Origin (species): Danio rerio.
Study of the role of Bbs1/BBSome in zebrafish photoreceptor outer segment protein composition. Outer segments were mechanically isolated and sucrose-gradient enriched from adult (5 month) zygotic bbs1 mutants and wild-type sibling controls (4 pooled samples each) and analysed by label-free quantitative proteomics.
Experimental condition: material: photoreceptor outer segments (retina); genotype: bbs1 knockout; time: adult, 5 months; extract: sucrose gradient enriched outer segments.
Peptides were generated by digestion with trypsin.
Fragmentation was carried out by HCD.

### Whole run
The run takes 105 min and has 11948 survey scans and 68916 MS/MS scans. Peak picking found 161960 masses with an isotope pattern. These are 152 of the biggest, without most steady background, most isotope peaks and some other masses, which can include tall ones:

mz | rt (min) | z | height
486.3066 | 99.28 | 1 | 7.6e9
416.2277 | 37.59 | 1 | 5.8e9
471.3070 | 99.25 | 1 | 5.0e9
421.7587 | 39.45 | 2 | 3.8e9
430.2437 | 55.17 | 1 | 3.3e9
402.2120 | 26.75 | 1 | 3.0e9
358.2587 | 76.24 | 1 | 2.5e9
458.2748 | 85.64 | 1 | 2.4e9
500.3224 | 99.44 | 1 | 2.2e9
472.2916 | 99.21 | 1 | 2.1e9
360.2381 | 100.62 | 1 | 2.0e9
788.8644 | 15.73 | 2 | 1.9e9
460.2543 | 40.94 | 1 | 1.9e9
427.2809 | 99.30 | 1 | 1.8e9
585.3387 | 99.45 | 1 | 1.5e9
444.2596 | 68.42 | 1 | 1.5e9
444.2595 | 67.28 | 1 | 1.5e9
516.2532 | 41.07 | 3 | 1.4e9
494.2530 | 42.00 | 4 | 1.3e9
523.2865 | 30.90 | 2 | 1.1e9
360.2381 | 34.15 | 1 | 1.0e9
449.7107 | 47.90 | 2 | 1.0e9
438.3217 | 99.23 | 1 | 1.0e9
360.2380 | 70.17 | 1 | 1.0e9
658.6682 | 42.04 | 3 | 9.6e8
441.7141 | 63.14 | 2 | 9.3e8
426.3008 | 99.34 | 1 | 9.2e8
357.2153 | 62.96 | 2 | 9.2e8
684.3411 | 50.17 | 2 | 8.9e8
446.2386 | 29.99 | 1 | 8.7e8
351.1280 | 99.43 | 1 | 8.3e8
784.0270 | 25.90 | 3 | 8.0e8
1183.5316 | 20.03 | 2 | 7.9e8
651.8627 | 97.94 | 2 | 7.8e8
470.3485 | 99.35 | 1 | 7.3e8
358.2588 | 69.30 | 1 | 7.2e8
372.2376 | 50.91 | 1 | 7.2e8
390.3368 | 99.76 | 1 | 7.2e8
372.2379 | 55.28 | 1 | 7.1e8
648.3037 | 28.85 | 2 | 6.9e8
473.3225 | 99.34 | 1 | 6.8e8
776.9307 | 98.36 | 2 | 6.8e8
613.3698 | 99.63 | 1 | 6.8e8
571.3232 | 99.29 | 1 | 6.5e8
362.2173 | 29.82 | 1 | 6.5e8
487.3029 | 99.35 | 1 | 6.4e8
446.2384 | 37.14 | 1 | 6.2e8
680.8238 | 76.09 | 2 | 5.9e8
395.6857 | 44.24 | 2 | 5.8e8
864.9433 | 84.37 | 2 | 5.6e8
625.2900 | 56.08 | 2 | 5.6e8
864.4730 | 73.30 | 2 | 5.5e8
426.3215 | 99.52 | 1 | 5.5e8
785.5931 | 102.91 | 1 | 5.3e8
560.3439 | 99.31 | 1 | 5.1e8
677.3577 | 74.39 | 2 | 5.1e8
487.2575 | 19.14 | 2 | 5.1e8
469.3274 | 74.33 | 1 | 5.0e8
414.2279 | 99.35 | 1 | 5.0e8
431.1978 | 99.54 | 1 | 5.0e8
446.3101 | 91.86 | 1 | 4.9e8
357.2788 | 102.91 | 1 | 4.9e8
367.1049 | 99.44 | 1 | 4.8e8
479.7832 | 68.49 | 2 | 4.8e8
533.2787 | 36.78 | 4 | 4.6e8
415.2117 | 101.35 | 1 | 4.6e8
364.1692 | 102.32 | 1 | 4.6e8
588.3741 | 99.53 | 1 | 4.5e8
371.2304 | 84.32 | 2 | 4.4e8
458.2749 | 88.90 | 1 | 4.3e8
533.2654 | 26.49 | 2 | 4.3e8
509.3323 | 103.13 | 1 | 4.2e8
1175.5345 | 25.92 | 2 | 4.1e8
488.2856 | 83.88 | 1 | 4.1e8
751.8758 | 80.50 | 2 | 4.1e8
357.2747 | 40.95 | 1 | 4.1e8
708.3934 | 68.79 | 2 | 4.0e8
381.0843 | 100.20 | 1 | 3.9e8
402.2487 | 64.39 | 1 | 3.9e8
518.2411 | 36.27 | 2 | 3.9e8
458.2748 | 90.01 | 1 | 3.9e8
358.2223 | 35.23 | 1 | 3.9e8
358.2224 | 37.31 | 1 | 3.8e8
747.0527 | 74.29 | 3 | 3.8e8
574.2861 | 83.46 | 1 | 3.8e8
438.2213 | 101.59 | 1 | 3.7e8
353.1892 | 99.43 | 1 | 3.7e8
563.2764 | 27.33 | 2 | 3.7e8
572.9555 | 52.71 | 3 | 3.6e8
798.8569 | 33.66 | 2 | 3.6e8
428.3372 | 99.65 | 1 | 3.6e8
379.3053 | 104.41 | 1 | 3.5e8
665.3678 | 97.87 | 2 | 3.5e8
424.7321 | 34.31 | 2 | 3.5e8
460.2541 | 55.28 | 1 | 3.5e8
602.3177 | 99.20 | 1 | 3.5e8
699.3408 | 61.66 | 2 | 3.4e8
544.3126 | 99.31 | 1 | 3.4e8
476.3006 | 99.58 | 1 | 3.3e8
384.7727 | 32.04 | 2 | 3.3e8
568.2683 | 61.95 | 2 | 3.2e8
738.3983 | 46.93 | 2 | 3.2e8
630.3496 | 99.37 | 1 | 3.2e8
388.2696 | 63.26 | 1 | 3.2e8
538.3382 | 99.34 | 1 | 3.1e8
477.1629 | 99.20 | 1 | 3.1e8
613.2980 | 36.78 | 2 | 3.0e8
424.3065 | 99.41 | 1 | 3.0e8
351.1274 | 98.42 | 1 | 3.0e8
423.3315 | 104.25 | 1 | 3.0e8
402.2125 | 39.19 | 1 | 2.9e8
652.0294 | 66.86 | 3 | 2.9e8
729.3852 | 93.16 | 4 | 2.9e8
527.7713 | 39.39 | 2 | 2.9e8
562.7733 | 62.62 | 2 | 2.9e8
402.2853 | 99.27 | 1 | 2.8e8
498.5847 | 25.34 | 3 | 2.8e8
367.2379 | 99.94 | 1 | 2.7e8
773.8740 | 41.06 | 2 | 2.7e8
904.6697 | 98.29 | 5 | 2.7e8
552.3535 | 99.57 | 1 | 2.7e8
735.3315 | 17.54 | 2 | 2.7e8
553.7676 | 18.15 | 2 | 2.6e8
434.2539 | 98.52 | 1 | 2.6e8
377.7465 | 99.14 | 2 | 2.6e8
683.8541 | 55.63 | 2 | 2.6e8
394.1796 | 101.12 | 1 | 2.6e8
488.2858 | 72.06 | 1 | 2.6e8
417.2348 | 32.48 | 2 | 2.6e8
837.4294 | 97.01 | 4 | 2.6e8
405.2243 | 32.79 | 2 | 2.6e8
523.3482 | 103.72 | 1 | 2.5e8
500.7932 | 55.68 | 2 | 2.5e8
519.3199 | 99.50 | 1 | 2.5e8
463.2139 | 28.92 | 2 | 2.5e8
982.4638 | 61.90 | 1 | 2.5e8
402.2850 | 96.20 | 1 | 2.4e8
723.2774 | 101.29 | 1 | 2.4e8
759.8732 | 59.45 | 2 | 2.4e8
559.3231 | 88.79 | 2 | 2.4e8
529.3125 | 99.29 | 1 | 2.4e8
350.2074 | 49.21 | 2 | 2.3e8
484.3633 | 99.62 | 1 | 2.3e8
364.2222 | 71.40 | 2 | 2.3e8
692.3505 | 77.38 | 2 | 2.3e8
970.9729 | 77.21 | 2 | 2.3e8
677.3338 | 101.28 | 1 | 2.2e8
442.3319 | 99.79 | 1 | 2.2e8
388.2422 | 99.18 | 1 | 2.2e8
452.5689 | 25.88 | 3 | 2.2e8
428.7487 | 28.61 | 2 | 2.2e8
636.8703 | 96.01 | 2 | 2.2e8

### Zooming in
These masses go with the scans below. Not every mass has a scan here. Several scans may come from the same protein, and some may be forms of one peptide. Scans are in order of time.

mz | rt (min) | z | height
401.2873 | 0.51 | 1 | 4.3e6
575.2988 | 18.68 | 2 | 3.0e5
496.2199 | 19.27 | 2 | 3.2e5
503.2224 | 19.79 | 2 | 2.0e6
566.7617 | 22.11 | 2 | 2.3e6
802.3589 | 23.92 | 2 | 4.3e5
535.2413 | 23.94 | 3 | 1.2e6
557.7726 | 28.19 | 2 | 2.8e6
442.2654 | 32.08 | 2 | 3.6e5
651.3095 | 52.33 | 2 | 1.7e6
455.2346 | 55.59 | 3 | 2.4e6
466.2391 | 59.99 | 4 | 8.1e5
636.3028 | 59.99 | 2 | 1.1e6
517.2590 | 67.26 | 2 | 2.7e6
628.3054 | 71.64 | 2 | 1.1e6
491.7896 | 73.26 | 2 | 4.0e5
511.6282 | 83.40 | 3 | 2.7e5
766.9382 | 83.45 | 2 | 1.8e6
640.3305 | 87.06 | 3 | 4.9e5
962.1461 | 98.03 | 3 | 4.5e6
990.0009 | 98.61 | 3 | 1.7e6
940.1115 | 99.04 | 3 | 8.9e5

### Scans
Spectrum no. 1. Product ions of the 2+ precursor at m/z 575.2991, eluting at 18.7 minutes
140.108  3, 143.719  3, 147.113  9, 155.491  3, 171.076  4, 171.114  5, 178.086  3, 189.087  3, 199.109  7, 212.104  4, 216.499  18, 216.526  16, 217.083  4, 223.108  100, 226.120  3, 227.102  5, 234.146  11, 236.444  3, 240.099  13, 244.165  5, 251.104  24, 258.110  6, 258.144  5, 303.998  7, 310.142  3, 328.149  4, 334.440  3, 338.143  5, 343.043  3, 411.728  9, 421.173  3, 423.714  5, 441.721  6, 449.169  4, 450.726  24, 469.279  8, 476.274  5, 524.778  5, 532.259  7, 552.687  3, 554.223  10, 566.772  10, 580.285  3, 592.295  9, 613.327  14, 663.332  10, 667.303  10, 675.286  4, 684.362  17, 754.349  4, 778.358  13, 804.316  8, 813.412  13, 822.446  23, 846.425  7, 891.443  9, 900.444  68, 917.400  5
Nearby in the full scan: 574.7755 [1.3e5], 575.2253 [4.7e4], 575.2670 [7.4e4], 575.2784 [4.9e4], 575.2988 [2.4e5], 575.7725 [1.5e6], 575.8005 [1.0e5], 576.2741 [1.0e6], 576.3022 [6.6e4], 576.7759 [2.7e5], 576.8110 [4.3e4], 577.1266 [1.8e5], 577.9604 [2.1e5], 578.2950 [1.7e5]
Suggested sequence: TPEPQQPQPK 99%
Protein: Zona occludens protein 1 (tjp1a, A0A8M2BG85)
Fragment matches:
- y(1), 147.11
- a(2), 171.11
- b(2), 199.11
- y(2), 244.17
- b(3)-H2O, 310.14
- b(3), 328.15
- y(7) 2+, 411.73
- y(4), 469.28
- y(9) 2+, 524.78
- y(7), 822.45
Probable co-eluting peptide: SYSEAHEISK/2 at m/z 575.77, with y(2) 234.15, b(2) 251.10, y(4) 476.27, y(5) 613.33, b(7) 804.32, y(7) 813.41, y(8) 900.44, b(8) 917.40

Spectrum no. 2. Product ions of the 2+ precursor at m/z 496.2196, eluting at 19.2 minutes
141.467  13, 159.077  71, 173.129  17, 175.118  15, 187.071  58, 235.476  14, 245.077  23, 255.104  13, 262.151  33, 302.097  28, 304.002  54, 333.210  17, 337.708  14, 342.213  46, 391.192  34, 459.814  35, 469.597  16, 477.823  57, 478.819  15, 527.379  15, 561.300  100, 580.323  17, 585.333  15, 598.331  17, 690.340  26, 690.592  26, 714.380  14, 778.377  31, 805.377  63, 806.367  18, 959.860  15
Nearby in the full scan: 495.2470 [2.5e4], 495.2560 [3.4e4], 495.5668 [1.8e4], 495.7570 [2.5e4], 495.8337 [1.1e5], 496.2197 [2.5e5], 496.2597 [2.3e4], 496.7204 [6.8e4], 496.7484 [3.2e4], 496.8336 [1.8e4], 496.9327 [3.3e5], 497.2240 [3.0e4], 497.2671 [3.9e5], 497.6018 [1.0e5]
Suggested sequence: DADEGLESR 99%
Protein: Calmegin (clgn, Q08BY9)
Fragment matches:
- a(2), 159.08
- y(1), 175.12
- b(2), 187.07
- internal DE, 245.08
- y(2), 262.15
- b(3), 302.10
- y(3), 391.19
- y(5), 561.30
- y(6), 690.34
- y(7), 805.38

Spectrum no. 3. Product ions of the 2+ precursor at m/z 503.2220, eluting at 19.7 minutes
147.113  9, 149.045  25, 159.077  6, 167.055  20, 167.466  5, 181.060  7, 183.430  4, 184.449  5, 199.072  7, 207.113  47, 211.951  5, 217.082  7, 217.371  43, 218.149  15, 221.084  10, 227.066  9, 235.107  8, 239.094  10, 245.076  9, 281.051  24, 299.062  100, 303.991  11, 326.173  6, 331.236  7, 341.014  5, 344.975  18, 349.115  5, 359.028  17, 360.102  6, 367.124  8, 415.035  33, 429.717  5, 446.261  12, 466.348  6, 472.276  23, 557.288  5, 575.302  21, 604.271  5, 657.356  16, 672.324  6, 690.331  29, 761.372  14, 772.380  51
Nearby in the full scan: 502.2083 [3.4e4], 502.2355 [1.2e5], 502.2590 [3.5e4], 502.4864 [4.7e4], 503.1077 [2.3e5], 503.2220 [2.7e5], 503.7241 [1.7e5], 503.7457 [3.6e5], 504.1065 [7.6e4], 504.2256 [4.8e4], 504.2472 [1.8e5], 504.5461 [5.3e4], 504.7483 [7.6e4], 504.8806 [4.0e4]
Suggested sequence: EDADEDIAK 99%
Protein: Calmegin (clgn, Q08BY9)
Fragment matches:
- y(1), 147.11
- a(2), 217.08
- y(2), 218.15
- b(2)-H2O, 227.07
- b(2), 245.08
- y(3), 331.24
- internal DED, 360.10
- y(4), 446.26
- y(5)-H2O, 557.29
- y(5), 575.30
- y(6)-H2O, 672.32
- y(6), 690.33
- y(7), 761.37

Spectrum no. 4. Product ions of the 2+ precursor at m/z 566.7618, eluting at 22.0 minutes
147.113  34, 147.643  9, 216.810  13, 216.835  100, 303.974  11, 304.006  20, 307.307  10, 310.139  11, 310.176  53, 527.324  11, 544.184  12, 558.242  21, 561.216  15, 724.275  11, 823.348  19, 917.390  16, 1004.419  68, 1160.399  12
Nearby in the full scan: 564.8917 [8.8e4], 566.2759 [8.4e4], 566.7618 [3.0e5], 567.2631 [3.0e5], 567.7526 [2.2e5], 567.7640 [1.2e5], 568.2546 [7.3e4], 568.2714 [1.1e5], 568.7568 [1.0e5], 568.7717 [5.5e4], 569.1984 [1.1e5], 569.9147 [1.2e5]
Suggested sequence: KSDDDYVYK 99%
Protein: Calmegin (clgn, Q08BY9)
Fragment matches:
- y(1), 147.11
- y(2), 310.18
- b(5)-NH3, 544.18
- b(5), 561.22
- b(6), 724.28
- b(7), 823.35
- y(7), 917.39
- y(8), 1004.42

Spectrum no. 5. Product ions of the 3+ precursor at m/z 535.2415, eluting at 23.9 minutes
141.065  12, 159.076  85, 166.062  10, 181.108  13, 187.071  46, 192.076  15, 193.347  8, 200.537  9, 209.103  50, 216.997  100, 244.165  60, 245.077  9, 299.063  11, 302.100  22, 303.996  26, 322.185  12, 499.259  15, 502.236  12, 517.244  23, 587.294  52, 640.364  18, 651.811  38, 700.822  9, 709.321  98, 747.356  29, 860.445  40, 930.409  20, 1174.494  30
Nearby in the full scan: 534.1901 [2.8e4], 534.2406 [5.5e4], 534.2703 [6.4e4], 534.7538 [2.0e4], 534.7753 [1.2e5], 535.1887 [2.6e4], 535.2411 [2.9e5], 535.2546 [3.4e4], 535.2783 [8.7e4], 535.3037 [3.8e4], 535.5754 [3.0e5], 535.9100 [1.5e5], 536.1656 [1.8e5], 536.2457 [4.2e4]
Suggested sequence: DADEGLESREEEPK 90%
Protein: Calmegin (clgn, Q08BY9)
Fragment matches:
- a(2), 159.08
- b(2), 187.07
- y(2), 244.17
- internal DE, 245.08
- b(3), 302.10
- y(8) 2+, 502.24
- y(10) 2+, 587.29
- y(11) 2+, 651.81
- y(12) 2+, 709.32

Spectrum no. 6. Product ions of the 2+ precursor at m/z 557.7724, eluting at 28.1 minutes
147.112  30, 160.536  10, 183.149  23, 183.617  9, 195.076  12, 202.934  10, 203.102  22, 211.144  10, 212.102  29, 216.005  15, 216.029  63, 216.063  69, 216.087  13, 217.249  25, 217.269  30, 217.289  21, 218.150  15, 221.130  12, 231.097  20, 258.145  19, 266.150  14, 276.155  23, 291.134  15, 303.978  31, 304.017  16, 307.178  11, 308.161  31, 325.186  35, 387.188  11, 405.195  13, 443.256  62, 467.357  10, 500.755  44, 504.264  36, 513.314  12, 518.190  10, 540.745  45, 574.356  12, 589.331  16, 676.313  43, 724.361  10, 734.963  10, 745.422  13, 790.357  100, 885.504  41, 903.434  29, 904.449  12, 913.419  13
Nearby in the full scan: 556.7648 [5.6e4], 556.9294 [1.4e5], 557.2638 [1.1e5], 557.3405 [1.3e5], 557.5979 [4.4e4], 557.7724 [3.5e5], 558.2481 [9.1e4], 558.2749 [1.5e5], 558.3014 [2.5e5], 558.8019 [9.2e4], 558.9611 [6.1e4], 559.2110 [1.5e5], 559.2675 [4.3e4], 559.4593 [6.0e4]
Suggested sequence: NPLNGDVEEK 99%
Protein: Calmegin (clgn, Q08BY9)
Fragment matches:
- y(1), 147.11
- b(2)-NH3, 195.08
- b(2), 212.10
- y(2)-H2O, 258.15
- y(2), 276.16
- b(3)-H2O, 307.18
- b(3)-NH3, 308.16
- b(3), 325.19
- y(3)-H2O, 387.19
- y(3), 405.20
- y(9) 2+, 500.76
- y(4), 504.26
- y(6), 676.31
- y(7), 790.36
- y(8), 903.43

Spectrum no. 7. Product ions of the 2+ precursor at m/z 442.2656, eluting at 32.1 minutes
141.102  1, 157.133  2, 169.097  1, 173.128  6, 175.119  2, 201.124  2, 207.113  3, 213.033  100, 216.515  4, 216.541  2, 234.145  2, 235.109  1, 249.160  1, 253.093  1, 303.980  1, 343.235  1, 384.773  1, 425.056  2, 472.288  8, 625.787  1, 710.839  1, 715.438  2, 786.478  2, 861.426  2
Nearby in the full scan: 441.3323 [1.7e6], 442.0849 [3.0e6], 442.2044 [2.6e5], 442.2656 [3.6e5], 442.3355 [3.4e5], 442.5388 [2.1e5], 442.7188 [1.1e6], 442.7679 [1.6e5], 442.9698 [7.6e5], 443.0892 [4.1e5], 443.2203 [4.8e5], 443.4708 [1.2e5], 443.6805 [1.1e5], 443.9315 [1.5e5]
Suggested sequence: PAALSTPVK 60% / something unlisted 40%
Protein: Zona occludens protein 1 (tjp1a, A0A8M2BG85), if the peptide is right
Fragment matches:
- a(2), 141.10
- b(2), 169.10
- y(3), 343.24
- y(7), 715.44
- y(8), 786.48

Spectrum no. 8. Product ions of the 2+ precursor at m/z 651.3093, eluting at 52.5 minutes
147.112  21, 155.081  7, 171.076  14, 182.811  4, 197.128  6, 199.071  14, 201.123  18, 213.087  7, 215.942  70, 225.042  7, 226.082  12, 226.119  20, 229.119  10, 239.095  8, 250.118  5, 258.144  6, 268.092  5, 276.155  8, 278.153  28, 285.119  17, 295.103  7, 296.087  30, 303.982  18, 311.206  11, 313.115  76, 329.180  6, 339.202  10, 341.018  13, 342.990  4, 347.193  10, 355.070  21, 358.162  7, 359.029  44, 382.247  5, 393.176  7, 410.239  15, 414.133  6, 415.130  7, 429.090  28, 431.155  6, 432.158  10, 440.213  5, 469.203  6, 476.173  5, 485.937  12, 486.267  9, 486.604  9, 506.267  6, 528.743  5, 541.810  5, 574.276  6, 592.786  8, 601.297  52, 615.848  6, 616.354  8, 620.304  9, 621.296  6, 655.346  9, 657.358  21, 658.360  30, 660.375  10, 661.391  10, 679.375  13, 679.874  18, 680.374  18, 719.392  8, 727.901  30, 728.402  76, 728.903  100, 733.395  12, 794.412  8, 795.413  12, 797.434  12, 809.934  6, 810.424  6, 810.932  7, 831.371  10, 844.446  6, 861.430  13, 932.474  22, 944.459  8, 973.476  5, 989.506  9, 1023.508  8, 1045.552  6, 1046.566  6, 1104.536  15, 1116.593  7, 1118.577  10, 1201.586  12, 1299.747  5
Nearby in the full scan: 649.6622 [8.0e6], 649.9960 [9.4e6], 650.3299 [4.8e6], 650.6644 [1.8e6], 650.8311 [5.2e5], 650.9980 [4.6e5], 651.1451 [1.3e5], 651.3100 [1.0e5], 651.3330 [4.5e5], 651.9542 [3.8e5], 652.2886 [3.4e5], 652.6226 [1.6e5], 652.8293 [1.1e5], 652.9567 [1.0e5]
Suggested sequence: DLELEQFHDR 90%
Protein: Calmegin (clgn, Q08BY9)
Fragment matches:
- a(2), 201.12
- b(2), 229.12
- b(3), 358.16
- y(8)-NH3 2+, 528.74
- y(4), 574.28
- y(6), 831.37
- y(7), 944.46

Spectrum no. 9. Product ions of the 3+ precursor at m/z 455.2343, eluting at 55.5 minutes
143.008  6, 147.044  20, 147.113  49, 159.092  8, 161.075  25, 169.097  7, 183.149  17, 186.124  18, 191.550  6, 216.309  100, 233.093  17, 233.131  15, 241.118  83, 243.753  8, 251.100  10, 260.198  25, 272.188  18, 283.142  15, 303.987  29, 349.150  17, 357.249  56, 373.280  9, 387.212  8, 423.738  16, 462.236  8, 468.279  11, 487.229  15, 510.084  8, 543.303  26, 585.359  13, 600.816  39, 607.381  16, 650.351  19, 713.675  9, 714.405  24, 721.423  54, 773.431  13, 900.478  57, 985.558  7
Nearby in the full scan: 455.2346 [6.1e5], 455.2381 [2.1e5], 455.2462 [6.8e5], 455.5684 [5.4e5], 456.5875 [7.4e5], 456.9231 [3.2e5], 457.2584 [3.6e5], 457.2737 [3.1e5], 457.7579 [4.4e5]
Suggested sequence: YDGKWEVEPLK 99%
Protein: Calmegin (clgn, Q08BY9)
Fragment matches:
- y(1), 147.11
- imm. W, 159.09
- a(2), 251.10
- y(2), 260.20
- y(3), 357.25
- y(4)-H2O, 468.28
- internal DGKW, 487.23
- y(9) 2+, 543.30
- y(5), 585.36
- y(10) 2+, 600.82
- y(6), 714.41
- y(7), 900.48

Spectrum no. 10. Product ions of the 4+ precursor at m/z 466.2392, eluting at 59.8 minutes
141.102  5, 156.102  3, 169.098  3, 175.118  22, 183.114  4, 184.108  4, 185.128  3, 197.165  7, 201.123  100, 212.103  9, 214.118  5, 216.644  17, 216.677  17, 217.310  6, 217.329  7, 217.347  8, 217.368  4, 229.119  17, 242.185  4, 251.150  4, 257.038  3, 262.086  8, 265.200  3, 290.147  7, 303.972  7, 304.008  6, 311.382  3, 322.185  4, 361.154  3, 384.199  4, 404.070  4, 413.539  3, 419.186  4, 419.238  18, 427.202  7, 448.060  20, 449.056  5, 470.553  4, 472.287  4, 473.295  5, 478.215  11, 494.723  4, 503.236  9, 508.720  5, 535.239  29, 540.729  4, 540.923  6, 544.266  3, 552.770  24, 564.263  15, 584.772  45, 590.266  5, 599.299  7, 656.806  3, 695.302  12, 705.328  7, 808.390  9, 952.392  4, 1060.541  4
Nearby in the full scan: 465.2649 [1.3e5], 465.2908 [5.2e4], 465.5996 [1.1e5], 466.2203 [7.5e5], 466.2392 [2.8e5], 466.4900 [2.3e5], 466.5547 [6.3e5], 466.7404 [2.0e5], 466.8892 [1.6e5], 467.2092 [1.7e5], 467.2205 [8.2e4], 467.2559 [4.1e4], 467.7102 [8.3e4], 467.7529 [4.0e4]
Suggested sequence: KIPNPDHFEDLHPFR 90%
Protein: Calmegin (clgn, Q08BY9)
Fragment matches:
- y(1), 175.12
- b(2), 242.19
- y(2), 322.19
- y(6)-NH3 2+, 384.20
- y(3), 419.24
- y(11) 3+, 470.55
- y(13) 3+, 540.92
- y(9) 2+, 599.30
- y(10) 2+, 656.81
- y(11) 2+, 705.33

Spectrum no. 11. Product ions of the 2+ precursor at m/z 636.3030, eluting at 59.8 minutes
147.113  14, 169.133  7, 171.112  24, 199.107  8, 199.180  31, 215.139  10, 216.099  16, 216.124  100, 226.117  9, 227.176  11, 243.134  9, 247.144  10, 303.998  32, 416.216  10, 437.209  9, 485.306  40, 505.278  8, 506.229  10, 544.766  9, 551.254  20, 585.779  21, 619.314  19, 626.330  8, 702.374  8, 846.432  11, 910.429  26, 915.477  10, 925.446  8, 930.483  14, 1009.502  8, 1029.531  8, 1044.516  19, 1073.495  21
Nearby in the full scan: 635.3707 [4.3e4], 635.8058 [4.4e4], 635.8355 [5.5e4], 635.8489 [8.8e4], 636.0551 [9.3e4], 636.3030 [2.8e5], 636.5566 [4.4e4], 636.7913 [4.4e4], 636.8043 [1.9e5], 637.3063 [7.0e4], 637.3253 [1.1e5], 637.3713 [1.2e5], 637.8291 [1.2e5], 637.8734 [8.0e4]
Suggested sequence: TPYSIM(ox)FGPDK 99%
Protein: Calmegin (clgn, Q08BY9)
Fragment matches:
- y(1), 147.11
- a(2), 171.11
- b(2), 199.11
- y(4), 416.22
- y(10) 2+, 585.78
- y(8)-CH4SO, 846.43
- y(8), 910.43
- y(9)-CH4SO, 1009.50
- y(9), 1073.50

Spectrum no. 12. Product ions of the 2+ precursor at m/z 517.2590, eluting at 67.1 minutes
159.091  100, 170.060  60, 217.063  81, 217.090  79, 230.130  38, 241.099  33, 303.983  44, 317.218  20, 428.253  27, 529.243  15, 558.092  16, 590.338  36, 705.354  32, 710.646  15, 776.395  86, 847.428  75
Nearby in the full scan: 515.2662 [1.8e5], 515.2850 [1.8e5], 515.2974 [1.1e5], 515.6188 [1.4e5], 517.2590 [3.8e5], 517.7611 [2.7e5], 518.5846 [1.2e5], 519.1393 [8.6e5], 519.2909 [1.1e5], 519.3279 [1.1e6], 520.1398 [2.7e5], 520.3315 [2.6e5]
Suggested sequence: WAADSWGLK 99%
Protein: Calmegin (clgn, Q08BY9)
Fragment matches:
- imm. W, 159.09
- a(2), 230.13
- y(3), 317.22
- y(5), 590.34
- y(6), 705.35
- y(7), 776.40
- y(8), 847.43

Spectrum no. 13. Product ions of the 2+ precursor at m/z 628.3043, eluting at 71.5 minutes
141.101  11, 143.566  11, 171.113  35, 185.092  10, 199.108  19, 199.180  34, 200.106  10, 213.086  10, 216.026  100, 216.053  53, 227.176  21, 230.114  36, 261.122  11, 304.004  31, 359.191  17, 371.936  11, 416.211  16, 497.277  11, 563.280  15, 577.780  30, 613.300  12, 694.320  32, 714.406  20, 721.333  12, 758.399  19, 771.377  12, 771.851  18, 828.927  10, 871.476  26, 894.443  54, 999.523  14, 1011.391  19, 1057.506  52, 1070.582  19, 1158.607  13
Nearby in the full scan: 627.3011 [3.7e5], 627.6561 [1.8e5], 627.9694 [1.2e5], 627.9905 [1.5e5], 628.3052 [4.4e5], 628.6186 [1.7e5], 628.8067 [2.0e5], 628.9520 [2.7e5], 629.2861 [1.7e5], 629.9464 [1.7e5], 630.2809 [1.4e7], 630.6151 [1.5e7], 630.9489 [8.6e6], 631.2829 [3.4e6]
Against scan 11, this peptide measures about 16.00 Da lighter. The peaks in common include that scan's b(2) and y(4). Moved by the same mass, divided by the ion's charge: scan 11's y(8) to 894.44, y(9) to 1057.51, y(10) 2+ to 577.78.
Suggested sequence: TPYSIMFGPDK 99%
Protein: Calmegin (clgn, Q08BY9)
Fragment matches:
- a(2), 171.11
- b(2), 199.11
- y(3), 359.19
- y(4), 416.21
- y(5), 563.28
- y(10) 2+, 577.78
- y(6), 694.32
- y(8), 894.44
- y(9), 1057.51

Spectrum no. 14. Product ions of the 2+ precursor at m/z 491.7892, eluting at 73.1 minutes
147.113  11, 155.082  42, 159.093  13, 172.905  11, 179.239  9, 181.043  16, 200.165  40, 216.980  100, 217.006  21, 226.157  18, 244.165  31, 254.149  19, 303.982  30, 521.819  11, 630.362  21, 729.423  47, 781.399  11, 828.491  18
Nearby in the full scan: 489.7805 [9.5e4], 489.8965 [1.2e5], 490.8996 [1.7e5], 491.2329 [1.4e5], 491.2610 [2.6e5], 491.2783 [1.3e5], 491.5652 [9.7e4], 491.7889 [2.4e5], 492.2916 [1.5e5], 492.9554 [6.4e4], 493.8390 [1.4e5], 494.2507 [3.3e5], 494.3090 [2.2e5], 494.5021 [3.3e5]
Suggested sequence: GPVVSLWPK 99%
Protein: Glycerophosphocholine cholinephosphodiesterase ENPP6 (enpp6, Q5BKW7)
Fragment matches:
- y(1), 147.11
- b(2), 155.08
- imm. W, 159.09
- a(3), 226.16
- y(2), 244.17
- b(3), 254.15
- y(5), 630.36
- y(6), 729.42
- y(7), 828.49

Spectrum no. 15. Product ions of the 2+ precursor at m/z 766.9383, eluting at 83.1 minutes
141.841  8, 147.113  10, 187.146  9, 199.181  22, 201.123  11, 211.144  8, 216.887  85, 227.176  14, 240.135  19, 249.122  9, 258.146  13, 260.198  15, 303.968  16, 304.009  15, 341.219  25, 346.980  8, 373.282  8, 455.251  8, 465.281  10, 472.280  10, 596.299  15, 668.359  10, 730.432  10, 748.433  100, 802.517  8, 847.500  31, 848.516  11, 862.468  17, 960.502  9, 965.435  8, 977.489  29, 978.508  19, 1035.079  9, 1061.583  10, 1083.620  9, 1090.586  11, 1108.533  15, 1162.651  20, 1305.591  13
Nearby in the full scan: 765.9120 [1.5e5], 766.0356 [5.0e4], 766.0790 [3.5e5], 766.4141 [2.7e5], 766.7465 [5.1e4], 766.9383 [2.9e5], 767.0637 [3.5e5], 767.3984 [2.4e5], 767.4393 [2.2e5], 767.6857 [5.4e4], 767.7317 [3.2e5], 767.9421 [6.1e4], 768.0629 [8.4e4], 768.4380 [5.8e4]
Suggested sequence: GSLLTDVVPPVNPPK 99%
Protein: Calmegin (clgn, Q08BY9)
Fragment matches:
- y(1), 147.11
- b(3)-H2O, 240.14
- b(3), 258.15
- y(3), 341.22
- y(9)-NH3 2+, 465.28
- b(5), 472.28
- b(7)-H2O, 668.36
- y(7), 748.43
- y(8), 847.50
- y(10), 1061.58
- y(11), 1162.65

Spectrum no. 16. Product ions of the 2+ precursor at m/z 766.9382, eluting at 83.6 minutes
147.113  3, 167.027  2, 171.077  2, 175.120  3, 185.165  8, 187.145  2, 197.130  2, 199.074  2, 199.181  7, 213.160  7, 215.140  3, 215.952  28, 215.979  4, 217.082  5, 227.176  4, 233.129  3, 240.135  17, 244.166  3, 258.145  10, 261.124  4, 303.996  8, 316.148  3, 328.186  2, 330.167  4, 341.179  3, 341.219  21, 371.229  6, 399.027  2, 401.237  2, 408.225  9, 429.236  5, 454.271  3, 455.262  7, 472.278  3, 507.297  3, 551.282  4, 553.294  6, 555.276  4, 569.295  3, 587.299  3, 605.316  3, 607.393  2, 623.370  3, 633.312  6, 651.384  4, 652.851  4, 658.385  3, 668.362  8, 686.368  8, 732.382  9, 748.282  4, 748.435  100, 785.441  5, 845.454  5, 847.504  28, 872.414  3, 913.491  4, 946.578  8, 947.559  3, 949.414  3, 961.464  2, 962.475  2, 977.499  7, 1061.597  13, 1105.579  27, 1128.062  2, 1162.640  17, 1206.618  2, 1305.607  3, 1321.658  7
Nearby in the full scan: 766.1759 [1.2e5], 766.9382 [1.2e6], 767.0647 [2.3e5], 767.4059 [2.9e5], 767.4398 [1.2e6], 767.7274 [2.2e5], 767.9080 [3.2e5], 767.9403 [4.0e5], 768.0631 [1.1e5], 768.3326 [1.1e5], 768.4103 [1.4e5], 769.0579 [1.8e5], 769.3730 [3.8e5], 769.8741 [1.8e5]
Same precursor as scan 15. Shared peaks include scan 15's b(3), b(5), y(1), y(3), y(7), y(8), y(10) and y(11).
Suggested sequence: GSLLTDVVPPVNPPK 99%
Protein: Calmegin (clgn, Q08BY9)
Fragment matches:
- y(1), 147.11
- internal LT-CO, 187.15
- internal VP, 197.13
- internal LL-CO, 199.18
- internal LT, 215.14
- internal TD, 217.08
- internal LL, 227.18
- b(3)-H2O, 240.14
- y(2), 244.17
- b(3), 258.15
- internal TDV, 316.15
- internal LTD, 330.17
- y(3), 341.22
- b(4), 371.23
- internal PPVN, 408.23
- b(5)-H2O, 454.27
- y(4), 455.26
- b(5), 472.28
- b(6)-H2O, 569.30
- b(6), 587.30
- y(6), 651.38
- b(7)-H2O, 668.36
- b(7), 686.37
- y(7), 748.44
- b(8), 785.44
- y(8), 847.50
- y(9), 946.58
- y(10), 1061.60
- y(11), 1162.64
Probable co-eluting peptide: VLDTPYLVNSAWR/2 at m/z 767.41, with y(1) 175.12, b(2) 213.16, b(3) 328.19, b(4) 429.24, y(5) 633.31, y(6) 732.38, y(9) 1105.58, y(11) 1321.66

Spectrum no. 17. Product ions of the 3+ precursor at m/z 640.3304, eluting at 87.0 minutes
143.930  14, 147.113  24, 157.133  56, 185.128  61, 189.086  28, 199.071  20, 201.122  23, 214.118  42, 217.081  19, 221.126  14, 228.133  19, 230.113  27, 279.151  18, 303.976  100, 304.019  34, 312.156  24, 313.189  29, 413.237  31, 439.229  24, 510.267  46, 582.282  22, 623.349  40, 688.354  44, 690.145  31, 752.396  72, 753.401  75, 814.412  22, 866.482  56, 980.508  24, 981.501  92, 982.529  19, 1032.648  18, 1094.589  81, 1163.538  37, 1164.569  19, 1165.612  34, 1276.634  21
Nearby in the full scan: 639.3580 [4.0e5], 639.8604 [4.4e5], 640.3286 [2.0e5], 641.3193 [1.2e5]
Suggested sequence: DTINVVLFSDHGMTQLK selected as M+1 90%
Protein: Glycerophosphocholine cholinephosphodiesterase ENPP6 (enpp6, Q5BKW7)
Fragment matches:
- y(1), 147.11
- a(2), 189.09
- b(2)-H2O, 199.07
- b(2), 217.08
- b(3)-H2O, 312.16
- y(10) 2+, 582.28
- y(12) 2+, 688.35
- y(7), 814.41
- y(10), 1163.54
- y(11), 1276.63

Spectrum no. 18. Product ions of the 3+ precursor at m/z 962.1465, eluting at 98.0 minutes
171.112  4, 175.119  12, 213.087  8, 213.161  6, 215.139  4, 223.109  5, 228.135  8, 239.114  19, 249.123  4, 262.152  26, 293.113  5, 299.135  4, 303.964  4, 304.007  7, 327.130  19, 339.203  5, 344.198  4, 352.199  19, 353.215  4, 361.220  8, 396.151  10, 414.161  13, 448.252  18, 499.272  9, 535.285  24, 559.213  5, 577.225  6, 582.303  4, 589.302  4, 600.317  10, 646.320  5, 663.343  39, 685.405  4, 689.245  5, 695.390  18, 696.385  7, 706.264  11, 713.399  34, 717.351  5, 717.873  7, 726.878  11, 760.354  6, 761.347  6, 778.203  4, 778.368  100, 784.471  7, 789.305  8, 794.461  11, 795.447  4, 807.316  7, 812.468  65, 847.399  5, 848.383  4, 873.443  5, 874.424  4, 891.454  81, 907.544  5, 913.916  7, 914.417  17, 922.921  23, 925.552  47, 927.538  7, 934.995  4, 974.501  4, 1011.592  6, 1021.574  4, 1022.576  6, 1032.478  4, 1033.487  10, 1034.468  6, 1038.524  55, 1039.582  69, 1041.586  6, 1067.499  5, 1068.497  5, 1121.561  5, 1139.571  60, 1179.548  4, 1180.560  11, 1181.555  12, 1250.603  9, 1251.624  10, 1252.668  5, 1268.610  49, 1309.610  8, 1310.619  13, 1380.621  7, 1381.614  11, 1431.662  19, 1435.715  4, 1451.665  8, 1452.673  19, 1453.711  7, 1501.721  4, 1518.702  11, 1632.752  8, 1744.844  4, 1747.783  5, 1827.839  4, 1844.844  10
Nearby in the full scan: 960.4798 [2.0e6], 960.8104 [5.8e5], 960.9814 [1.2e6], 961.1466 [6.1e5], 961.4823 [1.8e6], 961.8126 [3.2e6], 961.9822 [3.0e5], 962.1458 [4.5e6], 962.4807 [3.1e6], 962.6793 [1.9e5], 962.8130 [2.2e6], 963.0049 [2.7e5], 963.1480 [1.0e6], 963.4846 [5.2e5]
Suggested sequence: THLFTLVLNPDNSYETFIDQSSVSR selected as M+1 99%
Protein: Calmegin (clgn, Q08BY9)
Fragment matches:
- y(1), 175.12
- internal PD, 213.09
- internal LV, 213.16
- internal TL, 215.14
- internal LN, 228.14
- b(2), 239.11
- internal FT, 249.12
- y(2), 262.15
- internal YE, 293.11
- internal NPD, 327.13
- b(3), 352.20
- y(3), 361.22
- internal PDNS, 414.16
- y(4), 448.25
- b(4), 499.27
- y(5), 535.29
- internal PDNSY, 577.23
- b(5)-H2O, 582.30
- b(5), 600.32
- y(6)-NH3, 646.32
- y(6), 663.34
- a(6), 685.41
- b(6)-H2O, 695.39
- b(6), 713.40
- b(13)-H2O 2+, 717.87
- b(13) 2+, 726.88
- y(7)-H2O, 760.35
- y(7)-NH3, 761.35
- y(7), 778.37
- a(7), 784.47
- b(7)-H2O, 794.46
- b(7), 812.47
- y(8)-H2O, 873.44
- y(8)-NH3, 874.42
- y(8), 891.45
- b(8)-H2O, 907.54
- y(16)-H2O 2+, 913.92
- y(16)-H2O 2+ iso1, 914.42
- y(16) 2+, 922.92
- b(8), 925.55
- b(9)-NH3, 1022.58
- y(9), 1038.52
- y(10)-H2O, 1121.56
- y(10), 1139.57
- y(11)-H2O, 1250.60
- y(11), 1268.61
- b(13)-NH3, 1435.72
- y(13), 1518.70
- y(14), 1632.75
- b(15), 1744.84
- y(15), 1747.78
- y(16), 1844.84

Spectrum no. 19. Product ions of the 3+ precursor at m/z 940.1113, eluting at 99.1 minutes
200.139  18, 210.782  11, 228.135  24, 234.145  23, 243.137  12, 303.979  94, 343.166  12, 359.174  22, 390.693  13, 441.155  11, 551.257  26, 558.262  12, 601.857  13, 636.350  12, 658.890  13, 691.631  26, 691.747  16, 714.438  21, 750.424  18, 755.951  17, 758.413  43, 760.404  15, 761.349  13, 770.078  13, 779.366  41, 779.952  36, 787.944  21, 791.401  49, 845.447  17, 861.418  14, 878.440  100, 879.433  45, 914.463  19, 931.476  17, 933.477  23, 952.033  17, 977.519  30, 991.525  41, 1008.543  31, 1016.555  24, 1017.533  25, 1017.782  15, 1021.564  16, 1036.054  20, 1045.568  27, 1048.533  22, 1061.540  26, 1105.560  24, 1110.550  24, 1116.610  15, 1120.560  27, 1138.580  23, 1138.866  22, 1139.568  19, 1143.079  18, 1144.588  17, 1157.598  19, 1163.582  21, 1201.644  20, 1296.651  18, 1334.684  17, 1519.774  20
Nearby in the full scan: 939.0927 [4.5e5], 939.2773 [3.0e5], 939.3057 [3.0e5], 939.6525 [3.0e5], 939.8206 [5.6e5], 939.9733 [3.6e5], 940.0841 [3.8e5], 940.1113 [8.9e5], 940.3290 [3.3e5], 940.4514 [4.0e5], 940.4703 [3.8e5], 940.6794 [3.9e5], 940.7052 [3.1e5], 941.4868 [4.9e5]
Suggested sequence: TPVPTGDVFFTETFDDGSLGSWQVSK selected as M+1 90%
Protein: Calmegin (clgn, Q08BY9)
Fragment matches:
- y(2), 234.15
- y(7), 791.40
- b(9), 914.46
- y(9), 991.53
- y(10), 1048.53
- b(10), 1061.54
- b(11)-H2O, 1144.59
- y(11), 1163.58

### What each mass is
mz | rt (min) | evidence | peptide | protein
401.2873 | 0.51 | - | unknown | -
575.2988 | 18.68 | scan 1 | TPEPQQPQPK | tjp1a
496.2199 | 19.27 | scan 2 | DADEGLESR | clgn
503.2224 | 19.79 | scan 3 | EDADEDIAK | clgn
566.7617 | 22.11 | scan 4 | KSDDDYVYK | clgn
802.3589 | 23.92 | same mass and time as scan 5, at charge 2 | DADEGLESREEEPK | clgn
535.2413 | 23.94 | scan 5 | DADEGLESREEEPK | clgn
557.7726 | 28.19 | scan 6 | NPLNGDVEEK | clgn
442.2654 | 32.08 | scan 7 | PAALSTPVK (uncertain) | tjp1a, if the peptide is right
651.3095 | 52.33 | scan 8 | DLELEQFHDR | clgn
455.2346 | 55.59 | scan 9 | YDGKWEVEPLK | clgn
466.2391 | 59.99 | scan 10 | KIPNPDHFEDLHPFR | clgn
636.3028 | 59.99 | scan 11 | TPYSIM(ox)FGPDK | clgn
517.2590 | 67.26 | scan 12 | WAADSWGLK | clgn
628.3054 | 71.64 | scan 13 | TPYSIMFGPDK | clgn
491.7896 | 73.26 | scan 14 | GPVVSLWPK | enpp6
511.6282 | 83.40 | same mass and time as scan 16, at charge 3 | GSLLTDVVPPVNPPK | clgn
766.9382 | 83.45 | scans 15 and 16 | GSLLTDVVPPVNPPK | clgn
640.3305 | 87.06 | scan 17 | DTINVVLFSDHGMTQLK selected as M+1 | enpp6
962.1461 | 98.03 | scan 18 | THLFTLVLNPDNSYETFIDQSSVSR selected as M+1 | clgn
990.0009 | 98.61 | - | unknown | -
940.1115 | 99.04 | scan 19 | TPVPTGDVFFTETFDDGSLGSWQVSK selected as M+1 | clgn

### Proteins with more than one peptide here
- Scans 2, 3, 4, 5, 6, 8, 9, 10, 11, 12, 13, 15, 16, 18 and 19: 13 peptides of Calmegin (clgn, Q08BY9). These scans cover residues 63-88, 92-111, 174-194, 209-218, 236-275, 402-416, 451-459, 507-515 and 607-620 of its 630 residues.
- Scans 14 and 17: 2 peptides of Glycerophosphocholine cholinephosphodiesterase ENPP6 (enpp6, Q5BKW7). These scans cover residues 229-245 and 269-277 of its 438 residues.